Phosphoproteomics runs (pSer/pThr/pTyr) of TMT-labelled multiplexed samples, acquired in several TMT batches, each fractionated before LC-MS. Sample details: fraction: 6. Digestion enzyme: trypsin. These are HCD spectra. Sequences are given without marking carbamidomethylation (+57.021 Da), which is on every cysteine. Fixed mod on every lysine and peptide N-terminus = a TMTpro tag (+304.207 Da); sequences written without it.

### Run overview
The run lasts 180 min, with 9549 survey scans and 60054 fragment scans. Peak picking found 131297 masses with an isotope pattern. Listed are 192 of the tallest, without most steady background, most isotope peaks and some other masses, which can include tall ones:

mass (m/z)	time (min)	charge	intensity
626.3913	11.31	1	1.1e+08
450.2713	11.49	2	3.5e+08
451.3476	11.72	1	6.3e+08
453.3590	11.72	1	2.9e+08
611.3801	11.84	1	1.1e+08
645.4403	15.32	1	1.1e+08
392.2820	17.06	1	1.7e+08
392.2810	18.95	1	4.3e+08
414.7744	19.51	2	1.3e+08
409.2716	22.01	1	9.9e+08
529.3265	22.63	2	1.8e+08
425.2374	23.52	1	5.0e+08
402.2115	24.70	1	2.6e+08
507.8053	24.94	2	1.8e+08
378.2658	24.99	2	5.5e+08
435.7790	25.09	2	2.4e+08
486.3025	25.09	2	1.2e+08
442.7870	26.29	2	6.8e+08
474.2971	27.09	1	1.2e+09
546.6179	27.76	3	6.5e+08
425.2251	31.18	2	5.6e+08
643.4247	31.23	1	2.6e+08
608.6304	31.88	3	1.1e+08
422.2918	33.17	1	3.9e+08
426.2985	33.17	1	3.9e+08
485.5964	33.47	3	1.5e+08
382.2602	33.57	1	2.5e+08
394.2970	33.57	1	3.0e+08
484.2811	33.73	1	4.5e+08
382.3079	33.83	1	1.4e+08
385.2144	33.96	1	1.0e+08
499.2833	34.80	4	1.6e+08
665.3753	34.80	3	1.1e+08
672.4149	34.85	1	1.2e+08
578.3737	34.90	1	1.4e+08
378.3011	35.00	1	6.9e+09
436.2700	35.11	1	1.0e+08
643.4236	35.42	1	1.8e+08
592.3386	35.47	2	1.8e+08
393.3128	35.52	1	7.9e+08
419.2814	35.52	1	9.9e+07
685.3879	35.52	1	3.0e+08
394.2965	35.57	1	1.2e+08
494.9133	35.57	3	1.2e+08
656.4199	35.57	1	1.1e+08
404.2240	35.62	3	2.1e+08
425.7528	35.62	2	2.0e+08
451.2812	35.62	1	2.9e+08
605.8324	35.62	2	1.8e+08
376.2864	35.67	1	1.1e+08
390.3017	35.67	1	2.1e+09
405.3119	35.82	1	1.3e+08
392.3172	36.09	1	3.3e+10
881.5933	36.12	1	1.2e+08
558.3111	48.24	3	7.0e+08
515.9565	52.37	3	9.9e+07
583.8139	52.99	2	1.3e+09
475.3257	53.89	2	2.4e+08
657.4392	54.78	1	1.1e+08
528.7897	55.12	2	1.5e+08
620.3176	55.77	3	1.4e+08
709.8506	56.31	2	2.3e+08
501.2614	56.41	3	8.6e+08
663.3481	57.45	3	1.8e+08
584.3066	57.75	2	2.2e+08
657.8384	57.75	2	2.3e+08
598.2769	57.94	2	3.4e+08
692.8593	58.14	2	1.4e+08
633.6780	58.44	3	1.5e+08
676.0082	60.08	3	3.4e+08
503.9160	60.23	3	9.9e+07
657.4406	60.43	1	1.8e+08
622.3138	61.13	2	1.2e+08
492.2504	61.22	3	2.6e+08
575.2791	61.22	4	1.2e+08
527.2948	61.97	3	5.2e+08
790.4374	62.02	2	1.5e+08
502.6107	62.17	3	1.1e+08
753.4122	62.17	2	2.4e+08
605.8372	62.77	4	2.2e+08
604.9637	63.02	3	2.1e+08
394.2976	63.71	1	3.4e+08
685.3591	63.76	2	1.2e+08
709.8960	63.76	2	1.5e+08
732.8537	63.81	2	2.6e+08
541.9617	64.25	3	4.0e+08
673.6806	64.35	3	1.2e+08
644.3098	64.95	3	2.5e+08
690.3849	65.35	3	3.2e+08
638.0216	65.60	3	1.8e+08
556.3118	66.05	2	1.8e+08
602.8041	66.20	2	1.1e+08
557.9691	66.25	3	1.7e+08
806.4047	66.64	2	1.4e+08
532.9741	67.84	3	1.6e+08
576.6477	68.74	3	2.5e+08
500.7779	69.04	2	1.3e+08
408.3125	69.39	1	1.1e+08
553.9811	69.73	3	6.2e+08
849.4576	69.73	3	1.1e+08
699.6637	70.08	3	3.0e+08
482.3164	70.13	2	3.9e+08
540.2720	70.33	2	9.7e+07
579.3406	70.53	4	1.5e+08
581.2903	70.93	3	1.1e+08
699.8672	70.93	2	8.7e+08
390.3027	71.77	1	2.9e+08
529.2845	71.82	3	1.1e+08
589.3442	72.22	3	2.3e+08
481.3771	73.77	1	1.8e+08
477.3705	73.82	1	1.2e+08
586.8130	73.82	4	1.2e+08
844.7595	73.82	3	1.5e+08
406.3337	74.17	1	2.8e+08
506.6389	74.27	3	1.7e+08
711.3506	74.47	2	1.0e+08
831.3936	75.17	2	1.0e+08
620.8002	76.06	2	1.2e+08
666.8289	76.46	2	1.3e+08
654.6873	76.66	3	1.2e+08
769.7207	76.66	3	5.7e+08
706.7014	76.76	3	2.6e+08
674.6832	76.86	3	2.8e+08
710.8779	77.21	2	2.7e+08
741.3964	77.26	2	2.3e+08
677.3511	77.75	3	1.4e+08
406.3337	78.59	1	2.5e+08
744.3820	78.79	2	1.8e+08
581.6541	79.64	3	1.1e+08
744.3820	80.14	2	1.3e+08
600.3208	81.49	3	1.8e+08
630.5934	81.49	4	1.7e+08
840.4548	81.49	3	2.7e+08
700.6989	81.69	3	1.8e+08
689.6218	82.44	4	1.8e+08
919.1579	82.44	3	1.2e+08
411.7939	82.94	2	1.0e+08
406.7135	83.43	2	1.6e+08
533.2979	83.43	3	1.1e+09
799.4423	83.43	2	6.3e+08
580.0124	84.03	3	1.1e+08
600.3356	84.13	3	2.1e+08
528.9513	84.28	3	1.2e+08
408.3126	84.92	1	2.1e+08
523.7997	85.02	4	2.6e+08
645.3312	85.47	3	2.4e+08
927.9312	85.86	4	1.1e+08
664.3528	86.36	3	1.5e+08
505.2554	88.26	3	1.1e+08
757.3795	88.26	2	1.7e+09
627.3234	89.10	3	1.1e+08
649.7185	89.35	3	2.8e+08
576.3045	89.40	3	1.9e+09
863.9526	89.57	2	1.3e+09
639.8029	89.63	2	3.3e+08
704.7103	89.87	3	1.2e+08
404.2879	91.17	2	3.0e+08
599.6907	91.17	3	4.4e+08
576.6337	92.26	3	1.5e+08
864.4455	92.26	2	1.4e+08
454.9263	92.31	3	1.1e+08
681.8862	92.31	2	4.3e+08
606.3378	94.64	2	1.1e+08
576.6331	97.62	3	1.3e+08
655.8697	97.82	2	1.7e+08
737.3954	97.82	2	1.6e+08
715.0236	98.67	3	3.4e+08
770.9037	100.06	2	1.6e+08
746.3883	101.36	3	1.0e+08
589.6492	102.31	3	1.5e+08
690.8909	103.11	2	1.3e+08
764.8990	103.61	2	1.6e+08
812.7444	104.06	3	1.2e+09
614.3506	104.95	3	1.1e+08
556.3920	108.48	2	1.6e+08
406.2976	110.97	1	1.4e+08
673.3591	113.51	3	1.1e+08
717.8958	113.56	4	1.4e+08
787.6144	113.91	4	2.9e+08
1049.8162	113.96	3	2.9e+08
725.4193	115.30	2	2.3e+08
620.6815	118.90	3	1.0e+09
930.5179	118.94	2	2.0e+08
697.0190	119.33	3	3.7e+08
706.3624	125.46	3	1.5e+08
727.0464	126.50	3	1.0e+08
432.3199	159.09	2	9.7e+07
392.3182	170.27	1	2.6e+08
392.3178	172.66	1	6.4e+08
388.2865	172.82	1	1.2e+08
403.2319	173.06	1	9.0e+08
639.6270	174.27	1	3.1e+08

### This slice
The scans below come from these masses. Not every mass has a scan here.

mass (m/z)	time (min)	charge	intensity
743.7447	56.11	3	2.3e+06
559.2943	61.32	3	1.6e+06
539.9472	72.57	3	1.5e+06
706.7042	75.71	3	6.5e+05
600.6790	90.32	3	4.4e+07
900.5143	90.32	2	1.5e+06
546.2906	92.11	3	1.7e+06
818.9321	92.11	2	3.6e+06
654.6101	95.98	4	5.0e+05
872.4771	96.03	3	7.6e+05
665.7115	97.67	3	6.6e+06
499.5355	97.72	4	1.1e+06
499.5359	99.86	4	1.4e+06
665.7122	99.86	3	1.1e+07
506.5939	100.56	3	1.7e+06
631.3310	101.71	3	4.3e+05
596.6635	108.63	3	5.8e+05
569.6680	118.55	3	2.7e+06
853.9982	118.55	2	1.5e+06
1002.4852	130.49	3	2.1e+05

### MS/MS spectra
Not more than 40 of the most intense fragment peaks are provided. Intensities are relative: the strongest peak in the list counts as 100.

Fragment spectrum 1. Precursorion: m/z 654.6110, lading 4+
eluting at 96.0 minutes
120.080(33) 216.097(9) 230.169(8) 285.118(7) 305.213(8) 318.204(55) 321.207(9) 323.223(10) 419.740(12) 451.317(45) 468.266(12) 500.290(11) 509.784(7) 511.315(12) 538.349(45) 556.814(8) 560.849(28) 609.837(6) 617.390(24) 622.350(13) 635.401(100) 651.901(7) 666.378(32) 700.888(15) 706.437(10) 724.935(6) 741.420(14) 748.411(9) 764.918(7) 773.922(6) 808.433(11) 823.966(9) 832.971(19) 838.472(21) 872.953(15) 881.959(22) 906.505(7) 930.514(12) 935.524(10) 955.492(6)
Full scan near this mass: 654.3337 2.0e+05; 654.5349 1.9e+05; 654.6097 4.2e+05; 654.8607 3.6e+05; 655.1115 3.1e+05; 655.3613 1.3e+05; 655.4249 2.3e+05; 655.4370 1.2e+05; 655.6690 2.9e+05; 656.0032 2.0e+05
Peak labels: 120.080 is immonium F | 216.097 is internal SQ | 305.213 is tag ion | 318.204 is y3²⁺ | 451.317 is y1 | 511.315 is b4-H3PO4²⁺ | 538.349 is y2 | 560.849 is b5-H3PO4²⁺ | 609.837 is b5²⁺ | 617.390 is y3-H2O | 635.401 is y3 | 666.378 is b6²⁺ | 700.888 is b7-H2O²⁺ | 706.437 is y4 | 724.935 is b8-H3PO4²⁺ | 764.918 is b8-H2O²⁺ | 773.922 is b8²⁺ | 808.433 is b9-H2O²⁺ | 832.971 is b10-H3PO4²⁺ | 872.953 is b10-H2O²⁺ | 881.959 is b10²⁺ | 906.505 is b11-H3PO4²⁺ | 955.492 is b11²⁺
Candidate sequences: {"NKTS(+79.97)VISQSEFAPSK": "70%", "NKT(+79.97)SVISQSEFAPSK": "25%"}

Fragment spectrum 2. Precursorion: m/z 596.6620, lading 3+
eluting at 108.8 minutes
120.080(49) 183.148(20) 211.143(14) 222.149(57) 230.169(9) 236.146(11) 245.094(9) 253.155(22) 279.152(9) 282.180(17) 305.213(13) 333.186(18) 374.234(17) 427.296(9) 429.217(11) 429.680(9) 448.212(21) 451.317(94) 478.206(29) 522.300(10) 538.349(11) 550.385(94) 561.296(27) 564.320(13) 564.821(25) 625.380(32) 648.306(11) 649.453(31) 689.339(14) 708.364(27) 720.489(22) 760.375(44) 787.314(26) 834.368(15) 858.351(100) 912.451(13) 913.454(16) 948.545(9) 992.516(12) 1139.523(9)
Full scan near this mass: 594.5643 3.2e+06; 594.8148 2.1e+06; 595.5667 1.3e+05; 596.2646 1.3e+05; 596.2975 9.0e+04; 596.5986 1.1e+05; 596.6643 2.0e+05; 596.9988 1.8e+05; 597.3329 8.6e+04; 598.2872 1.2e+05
Peak labels: 183.148 is internal PL-CO | 211.143 is internal PL | 282.180 is internal APL | 305.213 is tag ion | 451.317 is y1 | 550.385 is y2 | 649.453 is y3 | 689.339 is b4-H3PO4 | 720.489 is y4 | 760.375 is b5-H3PO4 | 787.314 is b4 | 858.351 is b5 | 1139.523 is b8
Candidate sequences: {"S(+79.97)EADAPLAVVK": "99%"}

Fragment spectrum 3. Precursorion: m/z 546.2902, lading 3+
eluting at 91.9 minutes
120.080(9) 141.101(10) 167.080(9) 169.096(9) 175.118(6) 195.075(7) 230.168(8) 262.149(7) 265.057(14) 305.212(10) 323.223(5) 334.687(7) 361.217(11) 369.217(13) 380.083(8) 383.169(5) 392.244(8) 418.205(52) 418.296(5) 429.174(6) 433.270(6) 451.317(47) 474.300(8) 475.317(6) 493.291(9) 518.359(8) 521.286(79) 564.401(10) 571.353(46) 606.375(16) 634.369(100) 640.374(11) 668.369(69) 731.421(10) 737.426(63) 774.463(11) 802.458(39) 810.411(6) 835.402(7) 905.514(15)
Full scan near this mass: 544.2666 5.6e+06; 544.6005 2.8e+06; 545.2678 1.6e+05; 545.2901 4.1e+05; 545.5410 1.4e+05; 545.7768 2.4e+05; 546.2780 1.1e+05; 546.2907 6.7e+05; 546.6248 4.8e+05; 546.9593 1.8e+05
Peak labels: 141.101 is internal PA-CO | 169.096 is internal PA | 175.118 is y1 | 262.149 is y2 | 265.057 is internal PS(+79.97) | 305.212 is tag ion | 361.217 is y3 | 369.217 is y7-H3PO4²⁺ | 392.244 is b1 | 418.205 is y7²⁺ | 474.300 is y4 | 493.291 is a2 | 521.286 is b2 | 571.353 is y5 | 606.375 is a3 | 634.369 is b3 | 640.374 is y6-H3PO4 | 731.421 is b4 | 737.426 is y7-H3PO4 | 774.463 is a5 | 802.458 is b5 | 835.402 is y7 | 905.514 is y9-H3PO4
Candidate sequences: {"SEIPAPS(+79.97)PIVSR": "99%"}

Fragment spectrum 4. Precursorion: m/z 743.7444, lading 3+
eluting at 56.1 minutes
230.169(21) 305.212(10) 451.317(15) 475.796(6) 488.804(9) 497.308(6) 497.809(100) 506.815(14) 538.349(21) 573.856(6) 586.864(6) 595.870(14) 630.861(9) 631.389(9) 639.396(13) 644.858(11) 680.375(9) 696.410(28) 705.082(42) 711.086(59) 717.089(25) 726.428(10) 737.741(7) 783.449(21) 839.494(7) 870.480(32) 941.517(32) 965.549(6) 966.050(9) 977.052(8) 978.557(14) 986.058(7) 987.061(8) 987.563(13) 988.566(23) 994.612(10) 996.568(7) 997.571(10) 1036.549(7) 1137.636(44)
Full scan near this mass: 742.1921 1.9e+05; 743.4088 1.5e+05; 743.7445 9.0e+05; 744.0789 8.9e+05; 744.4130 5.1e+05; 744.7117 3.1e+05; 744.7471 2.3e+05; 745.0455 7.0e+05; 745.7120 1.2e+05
Peak labels: 305.212 is tag ion | 451.317 is y1 | 497.809 is b4-H3PO4²⁺ | 538.349 is y2 | 595.870 is b6-H3PO4²⁺ | 631.389 is b7-H3PO4²⁺ | 639.396 is y3 | 644.858 is b6²⁺ | 680.375 is b7²⁺ | 711.086 is p-H3PO4³⁺ | 726.428 is y4 | 737.741 is p-H2O³⁺ | 783.449 is y5 | 870.480 is y6 | 941.517 is y7 | 994.612 is b4-H3PO4 | 1137.636 is y9
Candidate sequences: {"SKTS(+79.97)PVASGSTSK": "85%", "S(+79.97)KTSPVASGSTSK": "10%"}

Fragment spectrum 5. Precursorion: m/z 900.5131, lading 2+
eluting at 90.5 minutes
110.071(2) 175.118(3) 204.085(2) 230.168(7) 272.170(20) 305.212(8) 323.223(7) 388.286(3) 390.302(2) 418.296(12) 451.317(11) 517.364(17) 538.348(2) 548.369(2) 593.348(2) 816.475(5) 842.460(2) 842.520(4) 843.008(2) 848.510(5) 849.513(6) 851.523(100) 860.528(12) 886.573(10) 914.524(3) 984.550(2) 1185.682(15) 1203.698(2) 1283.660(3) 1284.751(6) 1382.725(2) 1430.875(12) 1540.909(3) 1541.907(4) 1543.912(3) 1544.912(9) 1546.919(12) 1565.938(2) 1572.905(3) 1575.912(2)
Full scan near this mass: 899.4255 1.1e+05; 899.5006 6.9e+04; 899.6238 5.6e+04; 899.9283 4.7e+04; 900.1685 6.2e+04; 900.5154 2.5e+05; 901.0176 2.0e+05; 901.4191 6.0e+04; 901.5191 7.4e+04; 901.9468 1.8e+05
Peak labels: 175.118 is y1 | 272.170 is y2 | 305.212 is tag ion | 390.302 is a1 | 418.296 is b1 | 517.364 is b2 | 593.348 is y8-H3PO4²⁺ | 816.475 is b5 | 851.523 is p-H3PO4²⁺ | 886.573 is y5-H3PO4 | 984.550 is y5 | 1185.682 is y8-H3PO4 | 1283.660 is y8 | 1284.751 is y9-H3PO4 | 1382.725 is y9 | 1430.875 is b8-H3PO4
Candidate sequences: {"LVPSDKLS(+79.97)PR": "98%"}

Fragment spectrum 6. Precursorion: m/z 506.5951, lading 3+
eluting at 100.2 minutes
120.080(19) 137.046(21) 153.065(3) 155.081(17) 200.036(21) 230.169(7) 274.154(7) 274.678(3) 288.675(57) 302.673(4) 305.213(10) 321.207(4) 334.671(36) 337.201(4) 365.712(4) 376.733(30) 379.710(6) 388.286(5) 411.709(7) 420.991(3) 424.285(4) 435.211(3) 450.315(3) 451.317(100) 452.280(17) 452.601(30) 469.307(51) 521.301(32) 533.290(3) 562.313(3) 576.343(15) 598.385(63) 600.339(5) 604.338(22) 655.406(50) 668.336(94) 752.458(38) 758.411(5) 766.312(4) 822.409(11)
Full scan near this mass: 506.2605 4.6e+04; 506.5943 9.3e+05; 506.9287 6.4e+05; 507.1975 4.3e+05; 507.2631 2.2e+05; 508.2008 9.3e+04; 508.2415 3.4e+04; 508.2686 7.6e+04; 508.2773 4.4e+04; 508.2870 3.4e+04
Peak labels: 120.080 is immonium F | 155.081 is internal PG | 305.213 is tag ion | 376.733 is y4²⁺ | 424.285 is a1 | 451.317 is y1 | 452.280 is b1 | 521.301 is b2-H3PO4 | 598.385 is y2 | 655.406 is y3 | 668.336 is b3-H3PO4 | 752.458 is y4 | 766.312 is b3 | 822.409 is b5-H3PO4
Candidate sequences: {"FS(+79.97)M(+15.99)PGFK": "99%"}

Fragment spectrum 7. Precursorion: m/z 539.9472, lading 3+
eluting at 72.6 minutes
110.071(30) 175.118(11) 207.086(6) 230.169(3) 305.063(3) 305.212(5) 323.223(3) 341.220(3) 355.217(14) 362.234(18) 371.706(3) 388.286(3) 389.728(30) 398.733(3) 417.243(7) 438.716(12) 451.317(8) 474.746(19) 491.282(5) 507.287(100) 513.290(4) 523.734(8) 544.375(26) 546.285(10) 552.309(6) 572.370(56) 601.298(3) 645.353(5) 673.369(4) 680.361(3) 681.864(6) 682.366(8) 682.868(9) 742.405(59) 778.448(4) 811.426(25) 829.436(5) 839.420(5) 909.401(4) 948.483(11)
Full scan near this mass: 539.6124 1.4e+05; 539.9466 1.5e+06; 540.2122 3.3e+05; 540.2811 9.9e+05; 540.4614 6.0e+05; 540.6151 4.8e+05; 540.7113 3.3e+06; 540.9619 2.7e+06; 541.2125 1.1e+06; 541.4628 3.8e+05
Peak labels: 110.071 is immonium H | 175.118 is y1 | 305.063 is internal HS(+79.97) | 305.212 is tag ion | 355.217 is b4²⁺ | 362.234 is b1 | 371.706 is y6²⁺ | 389.728 is b5-H3PO4²⁺ | 417.243 is y3 | 438.716 is b5²⁺ | 474.746 is y8-H3PO4²⁺ | 507.287 is p-H3PO4³⁺ | 523.734 is y8²⁺ | 544.375 is a3 | 546.285 is y4 | 552.309 is b8-H3PO4²⁺ | 572.370 is b3 | 601.298 is b8²⁺ | 645.353 is y5 | 673.369 is b10-H3PO4²⁺ | 742.405 is y6 | 778.448 is b5-H3PO4 | 811.426 is y7-H3PO4 | 909.401 is y7 | 948.483 is y8-H3PO4
Candidate sequences: {"GPIHS(+79.97)PVELER": "99%"}

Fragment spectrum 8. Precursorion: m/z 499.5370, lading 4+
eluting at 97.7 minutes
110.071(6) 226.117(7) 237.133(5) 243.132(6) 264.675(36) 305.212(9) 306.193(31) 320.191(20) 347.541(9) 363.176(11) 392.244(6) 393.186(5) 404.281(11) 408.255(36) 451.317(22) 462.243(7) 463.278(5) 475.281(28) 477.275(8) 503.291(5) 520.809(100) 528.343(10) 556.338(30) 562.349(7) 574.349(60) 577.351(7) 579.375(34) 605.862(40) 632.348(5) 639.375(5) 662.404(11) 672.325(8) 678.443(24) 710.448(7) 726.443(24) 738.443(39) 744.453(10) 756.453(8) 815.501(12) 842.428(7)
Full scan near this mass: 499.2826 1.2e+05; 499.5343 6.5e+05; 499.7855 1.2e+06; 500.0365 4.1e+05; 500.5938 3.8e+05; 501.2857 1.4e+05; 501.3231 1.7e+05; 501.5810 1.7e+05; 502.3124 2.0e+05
Peak labels: 110.071 is immonium H | 226.117 is internal PQ | 237.133 is internal HV | 305.212 is tag ion | 347.541 is y6³⁺ | 363.176 is internal PQH | 392.244 is b1 | 408.255 is y4²⁺ | 451.317 is y1 | 462.243 is internal PQHV | 475.281 is b2-H3PO4 | 520.809 is y6²⁺ | 562.349 is y2-NH3 | 574.349 is b3-H3PO4 | 577.351 is y7²⁺ | 579.375 is y2 | 605.862 is y8²⁺ | 662.404 is y9²⁺ | 672.325 is b3 | 678.443 is y3 | 744.453 is b5-H3PO4 | 815.501 is y4 | 842.428 is b5
Candidate sequences: {"ST(+79.97)VLGLPQHVQK": "95%"}

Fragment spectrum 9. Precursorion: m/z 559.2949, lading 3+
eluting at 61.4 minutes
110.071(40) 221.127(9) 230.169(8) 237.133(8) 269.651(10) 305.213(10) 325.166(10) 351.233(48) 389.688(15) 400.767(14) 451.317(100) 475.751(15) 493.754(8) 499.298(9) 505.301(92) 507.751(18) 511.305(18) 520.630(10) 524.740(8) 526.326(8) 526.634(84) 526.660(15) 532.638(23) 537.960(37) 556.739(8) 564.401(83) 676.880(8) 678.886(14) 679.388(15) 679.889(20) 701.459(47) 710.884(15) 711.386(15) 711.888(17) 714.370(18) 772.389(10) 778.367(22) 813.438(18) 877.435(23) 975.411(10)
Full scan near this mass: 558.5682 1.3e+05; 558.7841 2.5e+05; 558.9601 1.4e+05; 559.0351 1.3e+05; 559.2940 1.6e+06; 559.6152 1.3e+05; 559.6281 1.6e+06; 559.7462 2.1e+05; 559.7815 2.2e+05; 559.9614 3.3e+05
Peak labels: 110.071 is immonium H | 237.133 is internal VH | 305.213 is tag ion | 351.233 is y3²⁺ | 400.767 is y4²⁺ | 451.317 is y1 | 507.751 is b6-H3PO4²⁺ | 526.634 is p-H3PO4³⁺ | 537.960 is p-CH4SO³⁺ | 556.739 is b6²⁺ | 564.401 is y2 | 701.459 is y3 | 778.367 is b4-H3PO4 | 877.435 is b5-H3PO4 | 975.411 is b5
Candidate sequences: {"S(+79.97)M(+15.99)QEVHIK": "98%"}

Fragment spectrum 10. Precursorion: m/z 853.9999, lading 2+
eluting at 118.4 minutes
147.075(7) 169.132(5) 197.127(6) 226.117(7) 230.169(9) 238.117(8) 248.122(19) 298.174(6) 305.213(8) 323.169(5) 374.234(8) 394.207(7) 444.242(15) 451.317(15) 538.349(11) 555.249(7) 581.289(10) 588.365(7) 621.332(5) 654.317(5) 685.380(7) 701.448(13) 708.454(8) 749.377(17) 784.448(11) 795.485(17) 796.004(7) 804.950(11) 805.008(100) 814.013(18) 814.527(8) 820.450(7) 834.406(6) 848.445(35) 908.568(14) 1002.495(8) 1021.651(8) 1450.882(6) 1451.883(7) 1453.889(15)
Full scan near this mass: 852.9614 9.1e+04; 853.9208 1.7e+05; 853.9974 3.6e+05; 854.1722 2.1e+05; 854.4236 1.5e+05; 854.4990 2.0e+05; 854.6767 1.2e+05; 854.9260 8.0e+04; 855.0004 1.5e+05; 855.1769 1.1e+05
Peak labels: 305.213 is tag ion | 451.317 is y1 | 538.349 is y2 | 555.249 is b2-H2O | 588.365 is b3-H3PO4 | 701.448 is b4-H3PO4 | 708.454 is y4 | 795.485 is y5 | 805.008 is p-H3PO4²⁺ | 814.527 is b5-H3PO4 | 908.568 is y6 | 1021.651 is y7
Candidate sequences: {"S(+79.97)TIIISGISK": "95%"}

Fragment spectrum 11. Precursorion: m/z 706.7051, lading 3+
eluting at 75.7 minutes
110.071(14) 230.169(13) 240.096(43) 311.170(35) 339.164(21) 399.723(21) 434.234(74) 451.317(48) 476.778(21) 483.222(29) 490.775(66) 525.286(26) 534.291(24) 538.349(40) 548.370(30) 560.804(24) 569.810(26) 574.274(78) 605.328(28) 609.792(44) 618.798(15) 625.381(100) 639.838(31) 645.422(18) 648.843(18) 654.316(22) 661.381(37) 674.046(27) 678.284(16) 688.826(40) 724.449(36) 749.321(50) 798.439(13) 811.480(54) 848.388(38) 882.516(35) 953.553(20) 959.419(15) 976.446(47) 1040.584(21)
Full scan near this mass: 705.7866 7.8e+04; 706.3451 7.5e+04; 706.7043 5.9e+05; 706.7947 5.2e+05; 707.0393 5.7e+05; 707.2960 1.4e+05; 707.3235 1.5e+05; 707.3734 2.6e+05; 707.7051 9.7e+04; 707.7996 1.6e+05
Peak labels: 110.071 is immonium H | 399.723 is b5²⁺ | 434.234 is b6-H3PO4²⁺ | 451.317 is y1 | 483.222 is b6²⁺ | 490.775 is b7-H3PO4²⁺ | 534.291 is b8-H3PO4²⁺ | 538.349 is y2 | 569.810 is b9-H3PO4²⁺ | 574.274 is b8-H2O²⁺ | 605.328 is b10-H3PO4²⁺ | 609.792 is b9-H2O²⁺ | 618.798 is b9²⁺ | 625.381 is y3 | 648.843 is b11-H3PO4²⁺ | 654.316 is b10²⁺ | 661.381 is b4 | 674.046 is p-H3PO4³⁺ | 688.826 is b11-H2O²⁺ | 724.449 is y4 | 798.439 is b5 | 811.480 is y5 | 882.516 is y6 | 953.553 is y7 | 1040.584 is y8
Candidate sequences: {"VEGAHS(+79.97)LSAASVSSK": "99%"}

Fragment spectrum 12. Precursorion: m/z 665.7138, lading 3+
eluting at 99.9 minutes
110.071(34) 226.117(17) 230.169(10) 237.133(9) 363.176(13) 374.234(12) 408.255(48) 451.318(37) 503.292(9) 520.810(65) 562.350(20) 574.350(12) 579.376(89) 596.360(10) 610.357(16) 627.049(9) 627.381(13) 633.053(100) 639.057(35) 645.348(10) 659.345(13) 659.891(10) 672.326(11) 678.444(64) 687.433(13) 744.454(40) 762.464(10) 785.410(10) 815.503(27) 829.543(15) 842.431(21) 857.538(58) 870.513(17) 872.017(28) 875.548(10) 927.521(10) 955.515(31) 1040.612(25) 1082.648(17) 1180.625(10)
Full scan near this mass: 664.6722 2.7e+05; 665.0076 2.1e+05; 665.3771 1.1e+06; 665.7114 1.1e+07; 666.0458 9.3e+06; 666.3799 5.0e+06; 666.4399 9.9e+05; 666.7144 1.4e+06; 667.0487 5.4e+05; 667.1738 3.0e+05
Same neutral mass as scan 8, at another charge, but 2 min later. A modification may sit on another residue here, which would move the fragments between the two sites. The peaks in common include that scan's b3, b5, y1, y2, y3, y4, y4²⁺ and y6²⁺.
Peak labels: 110.071 is immonium H | 226.117 is internal PQ | 237.133 is internal HV | 363.176 is internal PQH | 408.255 is y4²⁺ | 451.318 is y1 | 520.810 is y6²⁺ | 562.350 is y2-NH3 | 574.350 is b3-H3PO4 | 579.376 is y2 | 610.357 is b9-H3PO4²⁺ | 633.053 is p-H3PO4³⁺ | 659.345 is b9²⁺ | 659.891 is b10-H3PO4²⁺ | 672.326 is b3 | 678.444 is y3 | 687.433 is b4-H3PO4 | 744.454 is b5-H3PO4 | 762.464 is y11²⁺ | 785.410 is b4 | 815.503 is y4 | 842.431 is b5 | 857.538 is b6-H3PO4 | 927.521 is a6 | 955.515 is b6 | 1040.612 is y6 | 1082.648 is b8-H3PO4 | 1180.625 is b8
Candidate sequences: {"S(+79.97)TVLGLPQHVQK": "98%"}

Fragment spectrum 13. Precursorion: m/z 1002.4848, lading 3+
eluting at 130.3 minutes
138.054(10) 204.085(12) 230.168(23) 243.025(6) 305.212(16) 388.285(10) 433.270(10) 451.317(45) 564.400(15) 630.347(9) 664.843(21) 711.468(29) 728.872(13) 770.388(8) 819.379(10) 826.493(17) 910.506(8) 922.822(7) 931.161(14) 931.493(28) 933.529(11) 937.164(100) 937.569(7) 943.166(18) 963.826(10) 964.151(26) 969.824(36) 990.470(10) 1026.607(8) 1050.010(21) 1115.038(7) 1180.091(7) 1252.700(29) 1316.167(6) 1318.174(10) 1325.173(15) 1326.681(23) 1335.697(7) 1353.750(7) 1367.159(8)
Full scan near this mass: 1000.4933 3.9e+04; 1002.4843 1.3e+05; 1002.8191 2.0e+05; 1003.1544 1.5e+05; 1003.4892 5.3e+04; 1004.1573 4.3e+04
Peak labels: 305.212 is tag ion | 433.270 is b1 | 451.317 is y1 | 564.400 is y2 | 630.347 is b3-H3PO4 | 711.468 is y3 | 826.493 is y4 | 910.506 is y13-H3PO4²⁺ | 969.824 is p-H3PO4³⁺ | 990.470 is b7-H3PO4 | 1026.607 is y6 | 1252.700 is y8 | 1353.750 is y9
Candidate sequences: {"QQS(+79.97)TGSDRLS(+79.97)QTPESLDFLK": "55%", "QQS(+79.97)TGSDRLSQT(+79.97)PESLDFLK": "20%", "QQST(+79.97)GSDRLS(+79.97)QTPESLDFLK": "10%", "QQSTGS(+79.97)DRLS(+79.97)QTPESLDFLK": "5%"}

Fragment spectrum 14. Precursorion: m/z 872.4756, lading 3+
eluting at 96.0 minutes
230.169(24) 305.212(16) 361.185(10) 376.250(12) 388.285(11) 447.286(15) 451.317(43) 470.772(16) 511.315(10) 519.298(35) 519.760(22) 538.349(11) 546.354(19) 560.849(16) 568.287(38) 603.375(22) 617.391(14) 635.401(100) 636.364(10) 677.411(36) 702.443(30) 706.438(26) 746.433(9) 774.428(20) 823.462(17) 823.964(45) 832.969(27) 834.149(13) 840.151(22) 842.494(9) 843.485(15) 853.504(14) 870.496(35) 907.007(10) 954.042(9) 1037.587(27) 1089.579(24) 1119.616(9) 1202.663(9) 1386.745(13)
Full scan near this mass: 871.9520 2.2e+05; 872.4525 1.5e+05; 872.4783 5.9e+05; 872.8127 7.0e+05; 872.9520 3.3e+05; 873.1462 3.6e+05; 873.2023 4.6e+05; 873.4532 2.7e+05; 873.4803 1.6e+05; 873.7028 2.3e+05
Peak labels: 305.212 is tag ion | 451.317 is y1 | 511.315 is b4-H3PO4²⁺ | 538.349 is y2 | 560.849 is b5-H3PO4²⁺ | 617.391 is y3-H2O | 635.401 is y3 | 706.438 is y4 | 832.969 is b10-H3PO4²⁺ | 853.504 is y5
Candidate sequences: {"NKTS(+79.97)VISQSEFAPSK": "75%", "NKT(+79.97)SVISQSEFAPSK": "20%"}

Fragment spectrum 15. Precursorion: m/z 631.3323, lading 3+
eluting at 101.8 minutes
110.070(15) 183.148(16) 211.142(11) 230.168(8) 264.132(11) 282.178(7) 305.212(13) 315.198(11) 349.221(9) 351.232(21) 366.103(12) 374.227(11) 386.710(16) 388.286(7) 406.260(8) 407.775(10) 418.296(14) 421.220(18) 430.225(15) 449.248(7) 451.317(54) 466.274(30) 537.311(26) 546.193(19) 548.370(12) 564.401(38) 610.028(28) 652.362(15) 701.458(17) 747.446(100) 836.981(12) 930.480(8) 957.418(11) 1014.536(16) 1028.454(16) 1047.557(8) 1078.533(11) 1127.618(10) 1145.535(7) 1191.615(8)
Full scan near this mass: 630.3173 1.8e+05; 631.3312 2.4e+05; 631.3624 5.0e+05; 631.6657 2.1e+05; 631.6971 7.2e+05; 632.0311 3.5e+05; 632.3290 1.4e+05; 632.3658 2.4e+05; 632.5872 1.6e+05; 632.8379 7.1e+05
Peak labels: 282.178 is internal PIA | 305.212 is tag ion | 374.227 is y7²⁺ | 406.260 is b1 | 449.248 is y4-NH3 | 466.274 is y4 | 537.311 is y5 | 747.446 is y7 | 957.418 is b6-H2O | 1028.454 is b7-H2O | 1047.557 is b8-H3PO4 | 1145.535 is b8
Candidate sequences: {"TS(+79.97)SLDSAVPIAPPPR": "40%", "TSS(+79.97)LDSAVPIAPPPR": "30%"}

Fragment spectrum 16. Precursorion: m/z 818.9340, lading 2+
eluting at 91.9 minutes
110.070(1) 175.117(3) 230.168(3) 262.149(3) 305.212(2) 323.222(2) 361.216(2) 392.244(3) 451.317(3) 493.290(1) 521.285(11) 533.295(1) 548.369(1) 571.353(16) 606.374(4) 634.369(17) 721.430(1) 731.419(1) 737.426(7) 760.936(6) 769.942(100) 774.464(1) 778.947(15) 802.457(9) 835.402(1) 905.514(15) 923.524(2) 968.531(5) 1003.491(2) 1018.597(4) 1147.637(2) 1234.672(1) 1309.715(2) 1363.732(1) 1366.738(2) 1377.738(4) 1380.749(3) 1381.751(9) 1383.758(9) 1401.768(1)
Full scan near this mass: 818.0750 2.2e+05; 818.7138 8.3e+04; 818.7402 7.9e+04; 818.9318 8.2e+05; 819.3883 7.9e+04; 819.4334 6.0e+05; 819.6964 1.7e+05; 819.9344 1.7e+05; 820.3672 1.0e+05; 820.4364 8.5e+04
Same neutral mass as scan 3, in a different charge state and at about the same time. The peaks in common include that scan's b3, b4, b5, y1, y2, y3, y5 and y7.
Peak labels: 175.117 is y1 | 262.149 is y2 | 305.212 is tag ion | 361.216 is y3 | 392.244 is b1 | 493.290 is a2 | 521.285 is b2 | 571.353 is y5 | 606.374 is a3 | 634.369 is b3 | 731.419 is b4 | 737.426 is y7-H3PO4 | 769.942 is p-H3PO4²⁺ | 774.464 is a5 | 802.457 is b5 | 835.402 is y7 | 905.514 is y9-H3PO4 | 968.531 is b7-H3PO4 | 1003.491 is y9 | 1018.597 is y10-H3PO4 | 1147.637 is y11-H3PO4
Candidate sequences: {"SEIPAPS(+79.97)PIVSR": "99%"}

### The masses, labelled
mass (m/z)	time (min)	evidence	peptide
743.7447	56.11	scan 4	SKTS(+79.97)PVASGSTSK (site uncertain)
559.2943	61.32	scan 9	S(+79.97)M(+15.99)QEVHIK
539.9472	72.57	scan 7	GPIHS(+79.97)PVELER
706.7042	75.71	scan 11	VEGAHS(+79.97)LSAASVSSK
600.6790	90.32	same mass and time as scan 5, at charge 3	LVPSDKLS(+79.97)PR
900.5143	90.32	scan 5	LVPSDKLS(+79.97)PR
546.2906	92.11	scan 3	SEIPAPS(+79.97)PIVSR
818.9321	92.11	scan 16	SEIPAPS(+79.97)PIVSR
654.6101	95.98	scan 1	NKTS(+79.97)VISQSEFAPSK (site uncertain)
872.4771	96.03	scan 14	NKTS(+79.97)VISQSEFAPSK (site uncertain)
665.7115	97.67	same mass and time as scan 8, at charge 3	ST(+79.97)VLGLPQHVQK
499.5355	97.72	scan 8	ST(+79.97)VLGLPQHVQK
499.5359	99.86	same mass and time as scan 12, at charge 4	S(+79.97)TVLGLPQHVQK
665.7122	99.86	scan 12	S(+79.97)TVLGLPQHVQK
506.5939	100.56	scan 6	FS(+79.97)M(+15.99)PGFK
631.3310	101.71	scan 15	TS(+79.97)SLDSAVPIAPPPR (only a guess)
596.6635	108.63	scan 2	S(+79.97)EADAPLAVVK
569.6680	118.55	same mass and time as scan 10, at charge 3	S(+79.97)TIIISGISK
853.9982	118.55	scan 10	S(+79.97)TIIISGISK
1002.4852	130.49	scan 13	QQS(+79.97)TGSDRLS(+79.97)QTPESLDFLK (site uncertain)